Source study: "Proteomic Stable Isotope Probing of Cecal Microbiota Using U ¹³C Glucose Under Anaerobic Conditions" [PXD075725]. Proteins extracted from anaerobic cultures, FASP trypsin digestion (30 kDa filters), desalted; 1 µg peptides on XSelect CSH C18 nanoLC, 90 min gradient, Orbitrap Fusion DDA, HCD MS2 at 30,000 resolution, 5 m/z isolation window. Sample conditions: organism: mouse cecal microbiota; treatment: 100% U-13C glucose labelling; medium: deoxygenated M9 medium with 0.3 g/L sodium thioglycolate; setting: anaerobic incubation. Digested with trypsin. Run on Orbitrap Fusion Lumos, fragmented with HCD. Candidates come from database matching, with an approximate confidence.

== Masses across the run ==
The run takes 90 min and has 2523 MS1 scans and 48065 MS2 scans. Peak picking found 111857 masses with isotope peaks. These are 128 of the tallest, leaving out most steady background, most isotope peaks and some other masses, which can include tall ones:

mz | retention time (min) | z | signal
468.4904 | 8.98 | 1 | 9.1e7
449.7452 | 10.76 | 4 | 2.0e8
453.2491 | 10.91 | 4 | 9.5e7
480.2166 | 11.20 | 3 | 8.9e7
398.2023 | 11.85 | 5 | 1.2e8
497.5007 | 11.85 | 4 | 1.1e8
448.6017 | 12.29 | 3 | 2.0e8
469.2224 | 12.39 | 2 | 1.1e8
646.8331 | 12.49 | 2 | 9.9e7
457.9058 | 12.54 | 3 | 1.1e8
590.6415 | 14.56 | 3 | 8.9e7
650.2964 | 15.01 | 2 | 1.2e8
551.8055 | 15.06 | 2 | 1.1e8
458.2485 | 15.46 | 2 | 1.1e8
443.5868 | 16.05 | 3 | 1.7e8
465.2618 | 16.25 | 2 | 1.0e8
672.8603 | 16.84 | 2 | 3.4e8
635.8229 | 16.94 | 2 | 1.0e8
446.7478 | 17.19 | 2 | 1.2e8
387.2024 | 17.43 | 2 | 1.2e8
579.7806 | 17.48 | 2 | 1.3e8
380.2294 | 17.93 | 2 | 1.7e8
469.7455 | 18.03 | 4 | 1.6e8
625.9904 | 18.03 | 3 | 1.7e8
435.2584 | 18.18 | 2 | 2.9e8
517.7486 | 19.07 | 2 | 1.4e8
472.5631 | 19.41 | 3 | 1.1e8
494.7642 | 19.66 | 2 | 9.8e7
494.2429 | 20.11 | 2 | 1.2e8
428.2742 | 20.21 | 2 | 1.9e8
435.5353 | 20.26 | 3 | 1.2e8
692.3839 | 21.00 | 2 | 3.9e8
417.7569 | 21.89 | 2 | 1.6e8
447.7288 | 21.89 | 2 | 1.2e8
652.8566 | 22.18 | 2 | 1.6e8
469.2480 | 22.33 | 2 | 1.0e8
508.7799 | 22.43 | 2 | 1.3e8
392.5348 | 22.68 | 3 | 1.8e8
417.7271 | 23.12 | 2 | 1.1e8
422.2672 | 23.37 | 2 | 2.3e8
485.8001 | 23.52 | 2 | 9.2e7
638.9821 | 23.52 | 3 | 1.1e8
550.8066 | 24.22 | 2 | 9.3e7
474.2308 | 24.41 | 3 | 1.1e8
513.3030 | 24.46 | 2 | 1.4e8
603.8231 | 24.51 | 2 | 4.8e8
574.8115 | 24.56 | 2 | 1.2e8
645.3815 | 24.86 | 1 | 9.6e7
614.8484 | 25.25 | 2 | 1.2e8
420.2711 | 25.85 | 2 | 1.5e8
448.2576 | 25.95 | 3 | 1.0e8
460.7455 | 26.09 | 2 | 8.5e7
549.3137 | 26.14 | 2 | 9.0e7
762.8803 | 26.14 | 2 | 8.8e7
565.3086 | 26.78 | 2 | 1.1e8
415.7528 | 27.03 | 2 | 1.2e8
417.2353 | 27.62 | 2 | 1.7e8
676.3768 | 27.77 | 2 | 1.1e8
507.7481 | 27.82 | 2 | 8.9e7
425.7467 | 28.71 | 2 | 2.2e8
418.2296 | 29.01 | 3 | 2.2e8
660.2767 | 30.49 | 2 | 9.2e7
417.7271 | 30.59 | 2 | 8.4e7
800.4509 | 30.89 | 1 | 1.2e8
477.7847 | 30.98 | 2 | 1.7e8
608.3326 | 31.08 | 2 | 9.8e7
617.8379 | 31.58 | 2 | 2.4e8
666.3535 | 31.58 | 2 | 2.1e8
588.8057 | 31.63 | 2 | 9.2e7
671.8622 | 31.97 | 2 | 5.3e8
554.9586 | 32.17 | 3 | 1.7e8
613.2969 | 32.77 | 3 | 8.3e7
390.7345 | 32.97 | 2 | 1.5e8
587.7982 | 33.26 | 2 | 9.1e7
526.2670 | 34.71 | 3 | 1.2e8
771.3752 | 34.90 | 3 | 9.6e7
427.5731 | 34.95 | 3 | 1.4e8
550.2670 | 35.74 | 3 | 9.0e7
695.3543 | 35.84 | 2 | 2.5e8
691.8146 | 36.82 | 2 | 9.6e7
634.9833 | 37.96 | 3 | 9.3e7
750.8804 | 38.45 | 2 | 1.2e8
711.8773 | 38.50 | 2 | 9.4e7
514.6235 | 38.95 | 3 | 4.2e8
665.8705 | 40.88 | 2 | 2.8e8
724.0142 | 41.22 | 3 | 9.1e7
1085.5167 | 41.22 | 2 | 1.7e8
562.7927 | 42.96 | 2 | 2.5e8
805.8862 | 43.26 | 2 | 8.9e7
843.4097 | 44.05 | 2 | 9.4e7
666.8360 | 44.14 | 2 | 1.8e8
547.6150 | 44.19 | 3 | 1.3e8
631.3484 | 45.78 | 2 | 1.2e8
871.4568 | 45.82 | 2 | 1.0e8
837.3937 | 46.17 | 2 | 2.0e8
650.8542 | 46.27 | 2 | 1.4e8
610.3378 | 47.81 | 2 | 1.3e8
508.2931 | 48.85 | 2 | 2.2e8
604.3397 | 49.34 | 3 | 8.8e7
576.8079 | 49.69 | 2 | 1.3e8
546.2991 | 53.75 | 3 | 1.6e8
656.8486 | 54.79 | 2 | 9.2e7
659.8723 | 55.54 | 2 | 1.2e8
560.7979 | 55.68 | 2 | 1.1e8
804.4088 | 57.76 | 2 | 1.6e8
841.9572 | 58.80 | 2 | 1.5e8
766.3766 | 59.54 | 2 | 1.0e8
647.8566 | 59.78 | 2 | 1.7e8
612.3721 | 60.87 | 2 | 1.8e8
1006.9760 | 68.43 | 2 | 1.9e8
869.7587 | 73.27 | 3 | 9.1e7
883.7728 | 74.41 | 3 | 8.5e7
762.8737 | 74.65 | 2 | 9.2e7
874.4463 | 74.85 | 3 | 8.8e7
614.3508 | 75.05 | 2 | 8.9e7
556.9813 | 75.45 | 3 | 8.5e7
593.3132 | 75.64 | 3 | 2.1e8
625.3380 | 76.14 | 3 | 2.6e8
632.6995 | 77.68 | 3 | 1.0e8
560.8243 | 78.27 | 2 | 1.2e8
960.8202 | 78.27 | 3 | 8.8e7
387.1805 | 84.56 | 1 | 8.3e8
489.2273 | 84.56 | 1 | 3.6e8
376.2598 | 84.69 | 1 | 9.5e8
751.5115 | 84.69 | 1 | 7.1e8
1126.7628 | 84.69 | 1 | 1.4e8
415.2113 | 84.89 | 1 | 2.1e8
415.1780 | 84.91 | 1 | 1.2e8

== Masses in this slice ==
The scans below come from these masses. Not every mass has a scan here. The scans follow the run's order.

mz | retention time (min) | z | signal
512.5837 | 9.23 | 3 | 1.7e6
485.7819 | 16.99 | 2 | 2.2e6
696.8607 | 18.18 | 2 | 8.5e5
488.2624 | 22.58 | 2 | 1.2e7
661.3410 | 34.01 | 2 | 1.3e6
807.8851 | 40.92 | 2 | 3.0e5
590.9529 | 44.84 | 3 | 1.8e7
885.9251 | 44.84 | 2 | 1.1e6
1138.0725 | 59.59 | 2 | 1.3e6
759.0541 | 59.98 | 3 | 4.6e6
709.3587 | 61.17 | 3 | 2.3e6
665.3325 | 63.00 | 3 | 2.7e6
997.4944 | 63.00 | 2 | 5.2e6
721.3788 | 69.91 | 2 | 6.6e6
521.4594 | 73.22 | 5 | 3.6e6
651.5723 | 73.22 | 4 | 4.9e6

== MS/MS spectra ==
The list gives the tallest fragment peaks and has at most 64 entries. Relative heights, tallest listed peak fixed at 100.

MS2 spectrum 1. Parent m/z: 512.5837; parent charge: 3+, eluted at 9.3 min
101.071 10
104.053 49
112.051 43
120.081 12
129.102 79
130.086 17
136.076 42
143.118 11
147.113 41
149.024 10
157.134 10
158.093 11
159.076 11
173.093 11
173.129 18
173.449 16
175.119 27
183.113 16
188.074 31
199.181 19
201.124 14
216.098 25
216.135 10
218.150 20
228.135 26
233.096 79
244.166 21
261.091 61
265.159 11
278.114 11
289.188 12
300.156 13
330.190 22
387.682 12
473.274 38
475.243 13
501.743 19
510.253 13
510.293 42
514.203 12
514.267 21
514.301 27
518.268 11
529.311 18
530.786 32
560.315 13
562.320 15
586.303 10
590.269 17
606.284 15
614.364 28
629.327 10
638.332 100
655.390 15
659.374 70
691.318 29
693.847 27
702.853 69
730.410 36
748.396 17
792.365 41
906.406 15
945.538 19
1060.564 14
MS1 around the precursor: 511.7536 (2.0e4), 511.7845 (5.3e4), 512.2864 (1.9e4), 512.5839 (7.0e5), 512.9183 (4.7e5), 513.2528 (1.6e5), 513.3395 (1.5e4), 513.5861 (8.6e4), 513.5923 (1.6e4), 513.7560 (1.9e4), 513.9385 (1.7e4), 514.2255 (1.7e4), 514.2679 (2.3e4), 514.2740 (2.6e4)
Best match: MESQN[Deamidated]SKAPSSVAAK
Confidence: 99%
Fragment assignments: 101.071 (imm Q), 104.053 (imm M), 129.102 (y1-H2O), 130.086 (y1-NH3), 147.113 (y1), 201.124 (y2-NH3), 216.098 (internal SQ), 216.135 (internal SK), 218.150 (y2), 233.096 (a2), 261.091 (b2), 289.188 (y3), 330.190 (y7 2+), 473.274 (y10 2+), 530.786 (y11 2+), 562.320 (y6), 586.303 (y12-NH3 2+), 629.327 (y13-H2O 2+), 638.332 (y13 2+), 659.374 (y7), 693.847 (y14-H2O 2+), 702.853 (y14 2+), 730.410 (y8), 945.538 (y10), 1060.564 (y11)

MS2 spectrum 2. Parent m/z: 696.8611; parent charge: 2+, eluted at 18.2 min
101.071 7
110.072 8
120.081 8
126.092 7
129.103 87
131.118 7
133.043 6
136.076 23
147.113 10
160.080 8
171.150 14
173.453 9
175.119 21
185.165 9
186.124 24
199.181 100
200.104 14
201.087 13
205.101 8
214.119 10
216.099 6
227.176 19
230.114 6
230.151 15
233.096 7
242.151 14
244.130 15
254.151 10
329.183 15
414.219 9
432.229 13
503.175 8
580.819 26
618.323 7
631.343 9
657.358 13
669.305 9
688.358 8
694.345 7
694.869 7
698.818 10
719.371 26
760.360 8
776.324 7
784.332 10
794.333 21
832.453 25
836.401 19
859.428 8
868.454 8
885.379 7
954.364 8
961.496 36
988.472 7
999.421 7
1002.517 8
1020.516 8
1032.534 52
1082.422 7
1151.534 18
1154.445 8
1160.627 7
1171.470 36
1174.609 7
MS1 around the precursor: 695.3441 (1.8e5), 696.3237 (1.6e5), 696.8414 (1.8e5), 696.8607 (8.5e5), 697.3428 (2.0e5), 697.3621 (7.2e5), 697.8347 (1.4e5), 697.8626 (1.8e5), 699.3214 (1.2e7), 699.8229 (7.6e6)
Best match: MTKAEITNEISR
Confidence: 99%
Fragment assignments: 175.119 (y1), 205.101 (a2), 233.096 (b2), 329.183 (internal KAE), 414.219 (b4-H2O), 432.229 (b4), 580.819 (y10 2+), 618.323 (y5), 631.343 (y11 2+), 719.371 (y6), 832.453 (y7), 961.496 (y8), 1032.534 (y9), 1160.627 (y10)

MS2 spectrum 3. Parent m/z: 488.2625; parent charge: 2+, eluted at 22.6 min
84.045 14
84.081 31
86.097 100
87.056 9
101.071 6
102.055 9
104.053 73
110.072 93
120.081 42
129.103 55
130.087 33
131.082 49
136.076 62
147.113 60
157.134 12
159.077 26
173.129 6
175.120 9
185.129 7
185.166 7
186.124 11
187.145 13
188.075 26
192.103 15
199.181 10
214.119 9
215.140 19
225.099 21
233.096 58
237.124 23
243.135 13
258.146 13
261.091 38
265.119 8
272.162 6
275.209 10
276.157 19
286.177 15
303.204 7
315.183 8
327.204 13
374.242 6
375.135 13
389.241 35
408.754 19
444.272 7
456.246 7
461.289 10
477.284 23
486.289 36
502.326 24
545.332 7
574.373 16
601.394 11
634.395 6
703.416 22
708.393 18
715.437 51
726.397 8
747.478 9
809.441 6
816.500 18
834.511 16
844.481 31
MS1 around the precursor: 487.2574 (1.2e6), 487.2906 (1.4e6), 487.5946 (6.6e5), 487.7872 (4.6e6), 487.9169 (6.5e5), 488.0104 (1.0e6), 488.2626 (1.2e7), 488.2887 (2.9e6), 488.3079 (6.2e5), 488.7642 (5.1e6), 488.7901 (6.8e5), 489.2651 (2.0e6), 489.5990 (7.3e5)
Best match: MENVILEK
Confidence: 99%
Fragment assignments: 84.045 (imm E-H2O), 84.081 (imm K-NH3), 86.097 (imm L/I), 87.056 (imm N), 102.055 (imm E), 104.053 (imm M), 129.103 (y1-H2O), 130.087 (y1-NH3), 147.113 (y1), 233.096 (a2), 258.146 (y2-H2O), 261.091 (b2), 276.157 (y2), 327.204 (internal NVI), 375.135 (b3), 389.241 (y3), 456.246 (internal ENVI), 502.326 (y4), 601.394 (y5), 715.437 (y6), 844.481 (y7)
Likely also present: SALEIWKK, charge 2, m/z 487.79; its peaks: 159.077 (b2), 272.162 (b3), 275.209 (y2), 461.289 (y3), 574.373 (y4), 703.416 (y5), 816.500 (y6)

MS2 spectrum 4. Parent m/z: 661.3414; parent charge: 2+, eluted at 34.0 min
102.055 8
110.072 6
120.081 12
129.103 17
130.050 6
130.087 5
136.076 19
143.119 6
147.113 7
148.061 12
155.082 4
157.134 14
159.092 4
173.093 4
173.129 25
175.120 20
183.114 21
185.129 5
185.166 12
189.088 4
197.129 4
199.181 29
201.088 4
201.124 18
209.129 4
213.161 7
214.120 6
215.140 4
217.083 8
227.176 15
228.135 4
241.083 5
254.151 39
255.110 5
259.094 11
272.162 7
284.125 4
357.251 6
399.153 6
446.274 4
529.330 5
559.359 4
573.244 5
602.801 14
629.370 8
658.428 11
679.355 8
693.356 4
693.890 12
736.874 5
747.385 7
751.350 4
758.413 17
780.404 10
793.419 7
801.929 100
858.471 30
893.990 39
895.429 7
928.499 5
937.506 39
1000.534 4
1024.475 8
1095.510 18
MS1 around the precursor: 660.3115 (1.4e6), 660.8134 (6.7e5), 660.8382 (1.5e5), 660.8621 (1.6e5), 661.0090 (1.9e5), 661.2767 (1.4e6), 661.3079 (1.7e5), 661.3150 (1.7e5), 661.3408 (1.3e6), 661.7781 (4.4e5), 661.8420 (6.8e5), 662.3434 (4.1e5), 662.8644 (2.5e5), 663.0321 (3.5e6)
Best match: LIAEDTGLNYGR
Confidence: 99%
Fragment assignments: 102.055 (imm E), 136.076 (imm Y), 175.120 (y1), 199.181 (a2), 227.176 (b2), 679.355 (y6), 780.404 (y7), 895.429 (y8), 1024.475 (y9), 1095.510 (y10)

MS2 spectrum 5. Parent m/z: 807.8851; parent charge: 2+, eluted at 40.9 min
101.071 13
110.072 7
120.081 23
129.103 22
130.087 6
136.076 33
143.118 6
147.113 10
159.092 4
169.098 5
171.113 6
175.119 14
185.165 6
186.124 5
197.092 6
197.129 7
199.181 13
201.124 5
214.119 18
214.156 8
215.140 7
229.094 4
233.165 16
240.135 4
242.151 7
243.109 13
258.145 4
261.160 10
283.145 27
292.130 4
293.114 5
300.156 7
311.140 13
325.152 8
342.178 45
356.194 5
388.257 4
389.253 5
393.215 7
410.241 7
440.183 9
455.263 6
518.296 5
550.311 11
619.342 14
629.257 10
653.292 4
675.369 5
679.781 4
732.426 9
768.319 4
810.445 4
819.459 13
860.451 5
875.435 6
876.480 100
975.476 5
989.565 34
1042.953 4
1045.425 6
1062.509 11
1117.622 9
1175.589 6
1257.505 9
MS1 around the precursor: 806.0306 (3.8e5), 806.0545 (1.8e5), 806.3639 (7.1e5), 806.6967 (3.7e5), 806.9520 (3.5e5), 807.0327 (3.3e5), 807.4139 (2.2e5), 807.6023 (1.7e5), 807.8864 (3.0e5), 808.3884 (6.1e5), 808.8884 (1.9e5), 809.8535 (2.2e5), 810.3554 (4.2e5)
Best match: FYELSDNASAELQK
Confidence: 99%
Fragment assignments: 101.071 (imm Q), 120.081 (imm F), 129.103 (y1-H2O), 130.087 (y1-NH3), 136.076 (imm Y), 147.113 (y1), 258.145 (y2-NH3), 283.145 (a2), 311.140 (b2), 388.257 (y3), 440.183 (b3), 675.369 (y6), 860.451 (y8), 975.476 (y9), 1062.509 (y10), 1175.589 (y11)

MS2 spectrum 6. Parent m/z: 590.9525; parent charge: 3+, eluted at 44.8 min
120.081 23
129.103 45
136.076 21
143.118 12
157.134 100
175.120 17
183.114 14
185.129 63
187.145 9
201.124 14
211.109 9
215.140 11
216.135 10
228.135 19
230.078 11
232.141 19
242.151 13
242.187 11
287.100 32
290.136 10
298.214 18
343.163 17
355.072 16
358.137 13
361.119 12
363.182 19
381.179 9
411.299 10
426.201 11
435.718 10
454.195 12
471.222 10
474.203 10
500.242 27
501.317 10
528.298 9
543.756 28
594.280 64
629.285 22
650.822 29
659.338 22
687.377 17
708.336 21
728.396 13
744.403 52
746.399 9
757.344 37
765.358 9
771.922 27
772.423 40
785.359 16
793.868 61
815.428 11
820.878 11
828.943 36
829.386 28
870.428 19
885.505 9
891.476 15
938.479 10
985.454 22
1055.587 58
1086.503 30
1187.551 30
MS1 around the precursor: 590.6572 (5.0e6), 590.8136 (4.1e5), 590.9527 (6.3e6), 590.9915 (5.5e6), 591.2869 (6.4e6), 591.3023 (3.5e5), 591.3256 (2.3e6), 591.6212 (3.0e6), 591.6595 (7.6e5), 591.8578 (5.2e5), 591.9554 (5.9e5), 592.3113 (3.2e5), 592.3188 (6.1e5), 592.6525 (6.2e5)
Best match: LAGNDLTTDIQEHMGR
Confidence: 99%
Fragment assignments: 157.134 (a2), 175.120 (y1), 185.129 (b2), 187.145 (internal LT-CO), 215.140 (internal LT), 230.078 (internal ND), 232.141 (y2), 242.151 (b3), 287.100 (internal GND), 343.163 (internal NDL), 358.137 (internal AGND), 363.182 (y3), 435.718 (y7 2+), 454.195 (b5-NH3), 471.222 (b5), 500.242 (y4), 543.756 (y9 2+), 594.280 (y10 2+), 629.285 (y5), 650.822 (y11 2+), 708.336 (y12 2+), 757.344 (y6), 765.358 (y13 2+), 785.359 (y14-NH3 2+), 793.868 (y14 2+), 820.878 (y15-NH3 2+), 829.386 (y15 2+), 870.428 (y7), 985.454 (y8), 1086.503 (y9), 1187.551 (y10)

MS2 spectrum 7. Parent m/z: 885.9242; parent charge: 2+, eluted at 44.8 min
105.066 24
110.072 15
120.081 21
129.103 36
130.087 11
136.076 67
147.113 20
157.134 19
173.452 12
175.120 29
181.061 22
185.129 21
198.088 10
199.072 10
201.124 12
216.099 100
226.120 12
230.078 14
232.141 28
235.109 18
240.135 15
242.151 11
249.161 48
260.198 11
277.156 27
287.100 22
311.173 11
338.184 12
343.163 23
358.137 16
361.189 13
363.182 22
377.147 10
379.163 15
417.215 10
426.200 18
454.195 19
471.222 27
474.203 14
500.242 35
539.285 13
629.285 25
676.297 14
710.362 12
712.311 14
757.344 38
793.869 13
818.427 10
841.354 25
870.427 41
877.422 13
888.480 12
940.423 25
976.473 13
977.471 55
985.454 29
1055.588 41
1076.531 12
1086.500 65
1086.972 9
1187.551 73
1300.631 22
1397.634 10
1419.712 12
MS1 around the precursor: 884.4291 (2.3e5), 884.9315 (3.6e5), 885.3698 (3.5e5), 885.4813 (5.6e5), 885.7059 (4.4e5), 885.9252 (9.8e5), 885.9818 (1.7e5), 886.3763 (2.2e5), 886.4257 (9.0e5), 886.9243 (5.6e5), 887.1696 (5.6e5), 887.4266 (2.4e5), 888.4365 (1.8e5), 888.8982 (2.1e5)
The same neutral mass as scan 6, in a different charge state and at about the same time. Shared peaks include scan 6's y4, y5, y6, y7, y8, y9, y10 and y14 2+.
Best match: LAGNDLTTDIQEHMGR
Confidence: 99%
Fragment assignments: 110.072 (imm H), 157.134 (a2), 175.120 (y1), 185.129 (b2), 232.141 (y2), 242.151 (b3), 287.100 (internal GND), 338.184 (b4-H2O), 343.163 (internal NDL), 358.137 (internal AGND), 363.182 (y3), 454.195 (b5-NH3), 471.222 (b5), 500.242 (y4), 629.285 (y5), 757.344 (y6), 793.869 (y14 2+), 870.427 (y7), 877.422 (precursor-NH3 2+), 985.454 (y8), 1086.500 (y9), 1187.551 (y10), 1300.631 (y11)

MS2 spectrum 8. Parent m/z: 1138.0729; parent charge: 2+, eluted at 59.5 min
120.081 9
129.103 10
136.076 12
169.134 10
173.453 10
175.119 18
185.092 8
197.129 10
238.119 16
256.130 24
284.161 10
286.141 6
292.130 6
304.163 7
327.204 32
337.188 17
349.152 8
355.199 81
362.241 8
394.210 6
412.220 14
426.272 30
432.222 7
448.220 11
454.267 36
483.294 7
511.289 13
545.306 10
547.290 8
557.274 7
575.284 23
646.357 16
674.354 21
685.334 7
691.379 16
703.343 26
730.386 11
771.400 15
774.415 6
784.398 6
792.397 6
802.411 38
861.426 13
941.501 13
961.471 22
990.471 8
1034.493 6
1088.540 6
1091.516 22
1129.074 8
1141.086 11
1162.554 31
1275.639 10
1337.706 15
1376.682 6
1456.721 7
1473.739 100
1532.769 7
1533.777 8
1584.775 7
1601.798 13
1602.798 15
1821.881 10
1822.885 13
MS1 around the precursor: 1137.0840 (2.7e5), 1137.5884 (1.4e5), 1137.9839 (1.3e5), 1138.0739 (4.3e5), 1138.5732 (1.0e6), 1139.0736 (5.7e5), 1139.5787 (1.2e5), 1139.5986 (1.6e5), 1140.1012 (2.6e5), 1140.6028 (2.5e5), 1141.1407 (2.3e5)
Best match: VPSAVGYQPTLATEMGQLQER
Confidence: 99%
Fragment assignments: 136.076 (imm Y), 169.134 (a2), 175.119 (y1), 185.092 (internal PS), 197.129 (b2), 238.119 (internal PSA-H2O), 256.130 (internal PSA), 284.161 (b3), 292.130 (internal YQ), 304.163 (y2), 327.204 (a4), 337.188 (b4-H2O), 349.152 (internal GYQ), 355.199 (b4), 412.220 (internal PSAVG), 426.272 (a5), 432.222 (y3), 448.220 (internal VGYQ), 454.267 (b5), 483.294 (a6), 511.289 (b6), 545.306 (y4), 575.284 (internal PSAVGY), 646.357 (a7), 674.354 (b7), 730.386 (y6), 774.415 (a8), 784.398 (b8-H2O), 792.397 (y14-H2O 2+), 802.411 (b8), 861.426 (y7), 990.471 (y8), 1088.540 (y20 2+), 1091.516 (y9), 1129.074 (precursor-H2O 2+), 1162.554 (y10), 1275.639 (y11), 1376.682 (y12), 1456.721 (y13-NH3), 1473.739 (y13), 1584.775 (b16-H2O), 1601.798 (y14), 1602.798 (b16), 1821.881 (y16), 1822.885 (y16 isotope)

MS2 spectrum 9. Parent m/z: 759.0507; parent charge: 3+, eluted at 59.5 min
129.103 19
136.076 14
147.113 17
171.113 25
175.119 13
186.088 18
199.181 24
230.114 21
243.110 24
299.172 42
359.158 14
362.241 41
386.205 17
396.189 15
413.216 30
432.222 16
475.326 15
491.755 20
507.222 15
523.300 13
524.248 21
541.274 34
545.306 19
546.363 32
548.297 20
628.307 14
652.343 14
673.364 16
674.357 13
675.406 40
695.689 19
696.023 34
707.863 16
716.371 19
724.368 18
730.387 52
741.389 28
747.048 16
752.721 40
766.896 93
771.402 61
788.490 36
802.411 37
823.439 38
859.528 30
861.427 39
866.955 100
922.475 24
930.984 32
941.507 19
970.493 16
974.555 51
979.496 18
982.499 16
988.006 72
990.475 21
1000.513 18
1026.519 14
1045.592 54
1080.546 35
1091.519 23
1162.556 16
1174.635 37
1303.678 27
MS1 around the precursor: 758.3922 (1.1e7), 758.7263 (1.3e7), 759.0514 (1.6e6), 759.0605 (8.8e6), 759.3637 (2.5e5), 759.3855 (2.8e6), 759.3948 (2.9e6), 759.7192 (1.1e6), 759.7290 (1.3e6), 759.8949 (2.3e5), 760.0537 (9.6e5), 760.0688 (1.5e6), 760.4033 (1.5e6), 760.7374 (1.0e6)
The same neutral mass as scan 8, in a different charge state and at about the same time. Recurring here: that scan's y1, y3, y4, y6, y7, y8, y9 and y10.
Best match: VPSAVGYQPTLATEMGQLQER
Confidence: 99%
Fragment assignments: 136.076 (imm Y), 175.119 (y1), 432.222 (y3), 545.306 (y4), 673.364 (y5), 674.357 (b7), 730.387 (y6), 802.411 (b8), 861.427 (y7), 982.499 (b10-H2O), 990.475 (y8), 1000.513 (b10), 1091.519 (y9), 1162.556 (y10)
Likely also present: LGQNQSITQEEADALEAISKK, charge 3, m/z 758.39; its peaks: 147.113 (y1), 171.113 (b2), 299.172 (b3), 362.241 (y3), 413.216 (b4), 475.326 (y4), 541.274 (b5), 546.363 (y5), 628.307 (b6), 675.406 (y6), 741.389 (b7), 788.490 (y7), 859.528 (y8), 970.493 (b9), 974.555 (y9), 1045.592 (y10), 1174.635 (y11), 1303.678 (y12)

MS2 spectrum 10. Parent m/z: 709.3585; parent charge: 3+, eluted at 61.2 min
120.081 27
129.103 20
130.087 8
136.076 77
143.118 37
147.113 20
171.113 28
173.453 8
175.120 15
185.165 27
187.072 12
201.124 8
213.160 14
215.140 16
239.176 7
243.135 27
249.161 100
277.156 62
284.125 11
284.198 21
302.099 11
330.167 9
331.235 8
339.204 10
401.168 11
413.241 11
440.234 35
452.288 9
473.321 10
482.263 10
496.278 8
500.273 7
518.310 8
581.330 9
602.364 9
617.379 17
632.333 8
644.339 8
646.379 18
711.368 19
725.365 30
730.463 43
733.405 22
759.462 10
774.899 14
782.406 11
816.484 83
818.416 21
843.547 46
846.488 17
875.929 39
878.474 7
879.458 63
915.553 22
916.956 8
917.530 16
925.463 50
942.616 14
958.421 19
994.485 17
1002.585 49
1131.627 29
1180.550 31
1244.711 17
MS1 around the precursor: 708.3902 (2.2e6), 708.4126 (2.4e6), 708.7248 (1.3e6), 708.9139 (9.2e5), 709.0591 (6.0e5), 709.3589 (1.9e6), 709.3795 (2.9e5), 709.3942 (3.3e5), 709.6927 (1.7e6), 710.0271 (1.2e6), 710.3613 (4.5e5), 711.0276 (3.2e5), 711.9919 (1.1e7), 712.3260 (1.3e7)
Best match: YLVDSVGETNMAIMEGIKR
Confidence: 99%
Fragment assignments: 136.076 (imm Y), 175.120 (y1), 249.161 (a2), 277.156 (b2), 473.321 (y4), 602.364 (y5), 632.333 (y11 2+), 725.365 (y13 2+), 733.405 (y6), 774.899 (y14 2+), 818.416 (y15 2+), 846.488 (y7), 875.929 (y16 2+), 916.956 (y17-NH3 2+), 917.530 (y8), 925.463 (y17 2+)
Likely also present: AVLESVGITDVLAK, charge 2, m/z 707.91; its peaks: 147.113 (y1), 171.113 (b2), 284.198 (b3), 331.235 (y3), 413.241 (b4), 500.273 (b5), 646.379 (y6), 759.462 (y7), 816.484 (y8), 915.553 (y9), 1002.585 (y10), 1131.627 (y11), 1244.711 (y12)

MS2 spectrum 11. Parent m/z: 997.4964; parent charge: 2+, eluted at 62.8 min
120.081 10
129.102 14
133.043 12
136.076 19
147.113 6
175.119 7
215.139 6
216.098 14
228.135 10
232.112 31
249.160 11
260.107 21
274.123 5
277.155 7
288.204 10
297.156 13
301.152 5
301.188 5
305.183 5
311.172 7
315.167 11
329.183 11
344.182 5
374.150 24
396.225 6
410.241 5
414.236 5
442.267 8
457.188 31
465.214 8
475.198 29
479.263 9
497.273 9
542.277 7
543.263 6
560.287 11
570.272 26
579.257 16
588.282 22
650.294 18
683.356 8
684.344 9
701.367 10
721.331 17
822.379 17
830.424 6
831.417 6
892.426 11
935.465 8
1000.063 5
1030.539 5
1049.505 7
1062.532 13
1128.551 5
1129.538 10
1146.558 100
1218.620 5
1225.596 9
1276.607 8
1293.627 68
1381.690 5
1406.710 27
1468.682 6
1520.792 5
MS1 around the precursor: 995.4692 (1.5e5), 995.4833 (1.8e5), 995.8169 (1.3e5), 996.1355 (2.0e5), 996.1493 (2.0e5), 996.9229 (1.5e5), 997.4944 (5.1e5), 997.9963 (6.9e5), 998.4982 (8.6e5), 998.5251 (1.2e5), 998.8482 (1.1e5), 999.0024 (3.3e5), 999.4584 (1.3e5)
Best match: C[Carbamidomethyl]VNTLIFPNLTAANC[Carbamidomethyl]TGK
Confidence: 99%
Fragment assignments: 120.081 (imm F), 129.102 (y1-H2O), 133.043 (a1), 147.113 (y1), 215.139 (internal TL), 216.098 (internal NT), 228.135 (internal NL), 232.112 (a2), 260.107 (b2), 297.156 (internal VNT-H2O), 305.183 (y3), 311.172 (internal NTL-H2O), 315.167 (internal VNT), 329.183 (internal NTL), 374.150 (b3), 442.267 (internal NTLI), 457.188 (b4-H2O), 465.214 (y4), 475.198 (b4), 497.273 (internal PNLTA), 560.287 (a5), 570.272 (b5-H2O), 579.257 (y5), 588.282 (b5), 650.294 (y6), 683.356 (b6-H2O), 684.344 (b6-NH3), 701.367 (b6), 721.331 (y7), 822.379 (y8), 830.424 (b7-H2O), 831.417 (b7-NH3), 935.465 (y9), 1049.505 (y10), 1128.551 (y11-H2O), 1129.538 (y11-NH3), 1146.558 (y11), 1276.607 (y12-NH3), 1293.627 (y12), 1406.710 (y13)

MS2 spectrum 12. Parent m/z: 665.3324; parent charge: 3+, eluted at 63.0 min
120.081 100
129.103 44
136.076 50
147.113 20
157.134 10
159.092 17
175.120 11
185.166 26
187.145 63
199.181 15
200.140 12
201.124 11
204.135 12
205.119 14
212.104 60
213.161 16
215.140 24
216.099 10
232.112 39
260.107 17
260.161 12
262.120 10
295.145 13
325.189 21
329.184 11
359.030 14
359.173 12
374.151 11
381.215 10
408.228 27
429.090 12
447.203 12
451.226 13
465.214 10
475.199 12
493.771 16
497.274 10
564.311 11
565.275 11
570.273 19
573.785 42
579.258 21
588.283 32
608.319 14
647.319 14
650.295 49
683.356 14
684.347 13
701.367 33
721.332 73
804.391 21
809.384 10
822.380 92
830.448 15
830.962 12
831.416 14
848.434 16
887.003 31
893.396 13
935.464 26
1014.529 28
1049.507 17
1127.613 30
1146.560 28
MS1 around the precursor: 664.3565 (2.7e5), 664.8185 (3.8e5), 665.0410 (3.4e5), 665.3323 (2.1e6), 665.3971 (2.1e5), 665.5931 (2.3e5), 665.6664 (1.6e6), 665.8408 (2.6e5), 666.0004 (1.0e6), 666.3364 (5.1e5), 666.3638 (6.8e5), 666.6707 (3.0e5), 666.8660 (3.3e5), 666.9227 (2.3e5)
Same neutral mass as scan 11, in a different charge state and at about the same time. Recurring here: that scan's y4, y5, y6, y7, y8, y9, y10 and y11.
Best match: C[Carbamidomethyl]VNTLIFPNLTAANC[Carbamidomethyl]TGK
Confidence: 99%
Fragment assignments: 120.081 (imm F), 129.103 (y1-H2O), 147.113 (y1), 187.145 (internal TL-CO), 204.135 (y2), 212.104 (internal PN), 215.140 (internal TL), 216.099 (internal NT), 232.112 (a2), 260.107 (b2), 325.189 (internal PNL), 329.184 (internal NTL), 359.173 (internal FPN), 374.151 (b3), 447.203 (y4-H2O), 465.214 (y4), 475.199 (b4), 497.274 (internal PNLTA), 565.275 (y11-NH3 2+), 570.273 (b5-H2O), 573.785 (y11 2+), 579.258 (y5), 588.283 (b5), 647.319 (y12 2+), 650.295 (y6), 683.356 (b6-H2O), 684.347 (b6-NH3), 701.367 (b6), 721.332 (y7), 822.380 (y8), 831.416 (b7-NH3), 848.434 (b7), 935.464 (y9), 1049.507 (y10), 1146.560 (y11)

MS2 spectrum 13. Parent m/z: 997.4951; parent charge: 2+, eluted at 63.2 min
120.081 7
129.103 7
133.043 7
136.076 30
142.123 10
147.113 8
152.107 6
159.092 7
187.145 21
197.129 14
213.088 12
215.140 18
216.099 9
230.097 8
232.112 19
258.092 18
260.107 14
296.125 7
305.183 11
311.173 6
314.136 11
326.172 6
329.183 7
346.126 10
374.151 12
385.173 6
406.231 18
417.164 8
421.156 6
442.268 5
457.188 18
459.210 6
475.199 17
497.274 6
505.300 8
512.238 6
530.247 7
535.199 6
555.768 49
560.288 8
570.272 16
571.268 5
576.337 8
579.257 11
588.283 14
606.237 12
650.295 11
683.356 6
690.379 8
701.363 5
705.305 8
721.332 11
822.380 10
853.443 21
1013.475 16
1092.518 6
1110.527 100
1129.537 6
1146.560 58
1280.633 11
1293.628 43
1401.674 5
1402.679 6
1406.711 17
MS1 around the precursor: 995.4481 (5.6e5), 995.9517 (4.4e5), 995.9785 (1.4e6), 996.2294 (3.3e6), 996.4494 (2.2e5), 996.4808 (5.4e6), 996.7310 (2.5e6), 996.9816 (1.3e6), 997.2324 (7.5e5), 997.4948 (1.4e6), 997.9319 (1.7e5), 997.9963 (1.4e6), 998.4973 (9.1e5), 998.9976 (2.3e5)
Same neutral mass as scan 12, in a different charge state and at about the same time. Recurring here: scan 12's b5, b6, y1, y5, y6, y7, y8 and y11.
Best match: C[Carbamidomethyl]VNTLIFPNLTAANC[Carbamidomethyl]TGK
Confidence: 99%
Fragment assignments: 120.081 (imm F), 129.103 (y1-H2O), 133.043 (a1), 147.113 (y1), 232.112 (a2), 260.107 (b2), 305.183 (y3), 311.173 (internal NTL-H2O), 329.183 (internal NTL), 374.151 (b3), 442.268 (internal NTLI), 457.188 (b4-H2O), 475.199 (b4), 497.274 (internal PNLTA), 560.288 (a5), 570.272 (b5-H2O), 579.257 (y5), 588.283 (b5), 650.295 (y6), 683.356 (b6-H2O), 701.363 (b6), 721.332 (y7), 822.380 (y8), 1129.537 (y11-NH3), 1146.560 (y11), 1293.628 (y12), 1406.711 (y13)

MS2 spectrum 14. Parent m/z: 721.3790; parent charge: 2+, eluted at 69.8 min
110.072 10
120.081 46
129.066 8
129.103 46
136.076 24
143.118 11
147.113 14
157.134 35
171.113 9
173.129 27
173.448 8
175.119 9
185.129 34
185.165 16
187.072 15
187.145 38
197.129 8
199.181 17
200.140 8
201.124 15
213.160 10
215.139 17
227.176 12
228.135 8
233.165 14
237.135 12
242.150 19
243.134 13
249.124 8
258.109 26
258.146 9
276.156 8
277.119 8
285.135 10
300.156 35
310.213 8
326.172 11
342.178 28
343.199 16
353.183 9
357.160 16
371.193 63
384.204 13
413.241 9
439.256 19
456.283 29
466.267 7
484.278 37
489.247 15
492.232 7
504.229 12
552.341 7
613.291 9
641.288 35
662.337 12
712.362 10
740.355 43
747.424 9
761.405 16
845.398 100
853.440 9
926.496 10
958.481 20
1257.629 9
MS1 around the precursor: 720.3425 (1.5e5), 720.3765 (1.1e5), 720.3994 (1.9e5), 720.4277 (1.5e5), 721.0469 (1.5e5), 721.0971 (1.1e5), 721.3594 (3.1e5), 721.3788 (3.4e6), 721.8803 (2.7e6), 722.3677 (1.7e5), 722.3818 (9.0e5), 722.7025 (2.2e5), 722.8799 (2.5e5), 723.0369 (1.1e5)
Best match: IAGELLPC[Carbamidomethyl]VFHVS
Confidence: 99%
Fragment assignments: 110.072 (imm H), 120.081 (imm F), 157.134 (a2), 185.129 (b2), 242.150 (b3), 258.109 (internal AGE), 300.156 (internal GEL), 342.178 (y3), 343.199 (a4), 353.183 (b4-H2O), 357.160 (internal PC[Carbamidomethyl]V), 371.193 (b4), 384.204 (internal VFH), 413.241 (internal GELL), 456.283 (a5), 466.267 (b5-H2O), 484.278 (b5), 489.247 (y4), 504.229 (internal PC[Carbamidomethyl]VF), 641.288 (internal PC[Carbamidomethyl]VFH), 740.355 (internal PC[Carbamidomethyl]VFHV), 845.398 (y7), 958.481 (y8), 1257.629 (y11)

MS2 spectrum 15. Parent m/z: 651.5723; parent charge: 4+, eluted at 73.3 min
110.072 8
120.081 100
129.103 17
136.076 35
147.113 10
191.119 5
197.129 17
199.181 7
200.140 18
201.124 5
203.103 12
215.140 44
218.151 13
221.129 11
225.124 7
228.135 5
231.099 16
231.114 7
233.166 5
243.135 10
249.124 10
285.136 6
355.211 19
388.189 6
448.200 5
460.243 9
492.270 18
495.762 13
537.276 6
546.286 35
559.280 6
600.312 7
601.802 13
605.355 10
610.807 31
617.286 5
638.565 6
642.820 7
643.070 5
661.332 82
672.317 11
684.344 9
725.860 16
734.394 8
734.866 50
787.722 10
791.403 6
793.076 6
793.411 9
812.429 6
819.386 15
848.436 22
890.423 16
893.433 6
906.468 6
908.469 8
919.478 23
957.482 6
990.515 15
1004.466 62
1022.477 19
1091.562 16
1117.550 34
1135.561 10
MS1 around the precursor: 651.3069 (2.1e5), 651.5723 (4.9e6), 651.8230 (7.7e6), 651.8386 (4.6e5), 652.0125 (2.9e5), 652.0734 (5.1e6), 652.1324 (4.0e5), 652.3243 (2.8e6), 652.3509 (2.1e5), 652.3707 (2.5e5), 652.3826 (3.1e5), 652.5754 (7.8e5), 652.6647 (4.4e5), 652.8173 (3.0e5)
Best match: ELYFHFANIFTETAANELHHAK
Confidence: 99%
Fragment assignments: 110.072 (imm H), 120.081 (imm F), 129.103 (y1-H2O), 136.076 (imm Y), 147.113 (y1), 200.140 (y2-H2O), 201.124 (y2-NH3), 203.103 (internal TE-CO), 215.140 (a2), 218.151 (y2), 221.129 (internal FT-CO), 225.124 (b2-H2O), 228.135 (internal NI), 231.099 (internal TE), 231.114 (internal FT-H2O), 243.135 (b2), 249.124 (internal FT), 285.136 (internal FH), 355.211 (y3), 388.189 (b3-H2O), 448.200 (internal YFH), 460.243 (y8 2+), 492.270 (y4), 495.762 (y9 2+), 537.276 (y10-H2O 2+), 546.286 (y10 2+), 559.280 (b9-H2O 2+), 601.802 (y11-H2O 2+), 605.355 (y5), 610.807 (y11 2+), 661.332 (y12 2+), 672.317 (b5-H2O), 684.344 (y18 3+), 725.860 (y13-H2O 2+), 734.394 (y6), 734.866 (y13 2+), 787.722 (y20 3+), 791.403 (y14 2+), 819.386 (b6-H2O), 848.436 (y7), 890.423 (b7-H2O), 919.478 (y8), 957.482 (y17 2+), 990.515 (y9), 1004.466 (b8-H2O), 1022.477 (b8), 1091.562 (y10), 1117.550 (b9-H2O), 1135.561 (b9)

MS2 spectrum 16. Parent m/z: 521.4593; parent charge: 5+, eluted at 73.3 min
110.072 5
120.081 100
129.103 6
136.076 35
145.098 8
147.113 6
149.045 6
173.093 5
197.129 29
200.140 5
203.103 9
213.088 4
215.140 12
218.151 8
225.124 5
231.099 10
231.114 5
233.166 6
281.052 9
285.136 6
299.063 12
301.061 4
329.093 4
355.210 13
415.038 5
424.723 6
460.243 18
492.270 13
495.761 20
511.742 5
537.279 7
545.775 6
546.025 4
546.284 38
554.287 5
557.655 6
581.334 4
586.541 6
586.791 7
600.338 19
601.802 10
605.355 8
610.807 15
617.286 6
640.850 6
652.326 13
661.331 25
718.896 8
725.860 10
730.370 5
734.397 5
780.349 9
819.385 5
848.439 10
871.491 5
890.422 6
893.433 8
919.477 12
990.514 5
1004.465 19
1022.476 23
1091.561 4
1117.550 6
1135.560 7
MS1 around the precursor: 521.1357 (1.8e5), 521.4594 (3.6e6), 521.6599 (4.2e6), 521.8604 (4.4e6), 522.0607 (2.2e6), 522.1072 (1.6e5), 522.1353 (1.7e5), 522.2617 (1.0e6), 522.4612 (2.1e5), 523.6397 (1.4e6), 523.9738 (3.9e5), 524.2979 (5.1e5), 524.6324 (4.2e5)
The same neutral mass as scan 15, in a different charge state and at about the same time. Shared peaks include that scan's y8, y8 2+, y9, y9 2+, y10, y10 2+, y11 2+ and y12 2+.
Best match: ELYFHFANIFTETAANELHHAK
Confidence: 99%
Fragment assignments: 110.072 (imm H), 120.081 (imm F), 129.103 (y1-H2O), 136.076 (imm Y), 145.098 (internal TA-CO), 147.113 (y1), 173.093 (internal TA), 200.140 (y2-H2O), 203.103 (internal TE-CO), 213.088 (internal TE-H2O), 215.140 (a2), 218.151 (y2), 225.124 (b2-H2O), 231.099 (internal TE), 285.136 (internal FH), 355.210 (y3), 424.723 (y7 2+), 460.243 (y8 2+), 492.270 (y4), 495.761 (y9 2+), 511.742 (b8 2+), 537.279 (y10-H2O 2+), 546.284 (y10 2+), 601.802 (y11-H2O 2+), 605.355 (y5), 610.807 (y11 2+), 652.326 (y12-H2O 2+), 661.331 (y12 2+), 725.860 (y13-H2O 2+), 734.397 (y6), 819.385 (b6-H2O), 848.439 (y7), 890.422 (b7-H2O), 919.477 (y8), 990.514 (y9), 1004.465 (b8-H2O), 1022.476 (b8), 1091.561 (y10), 1117.550 (b9-H2O), 1135.560 (b9)

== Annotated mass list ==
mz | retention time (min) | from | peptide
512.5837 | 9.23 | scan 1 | MESQN[Deamidated]SKAPSSVAAK
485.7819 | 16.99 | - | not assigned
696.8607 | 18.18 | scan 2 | MTKAEITNEISR
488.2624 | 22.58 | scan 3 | MENVILEK
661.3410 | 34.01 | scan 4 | LIAEDTGLNYGR
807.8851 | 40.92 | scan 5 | FYELSDNASAELQK
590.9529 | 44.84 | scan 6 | LAGNDLTTDIQEHMGR
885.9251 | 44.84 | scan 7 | LAGNDLTTDIQEHMGR
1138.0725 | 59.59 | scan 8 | VPSAVGYQPTLATEMGQLQER
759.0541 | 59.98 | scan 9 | VPSAVGYQPTLATEMGQLQER
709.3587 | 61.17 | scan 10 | YLVDSVGETNMAIMEGIKR
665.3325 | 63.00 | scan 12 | C[Carbamidomethyl]VNTLIFPNLTAANC[Carbamidomethyl]TGK
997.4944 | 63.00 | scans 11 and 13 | C[Carbamidomethyl]VNTLIFPNLTAANC[Carbamidomethyl]TGK
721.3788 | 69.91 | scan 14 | IAGELLPC[Carbamidomethyl]VFHVS
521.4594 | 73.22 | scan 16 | ELYFHFANIFTETAANELHHAK
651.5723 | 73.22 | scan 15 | ELYFHFANIFTETAANELHHAK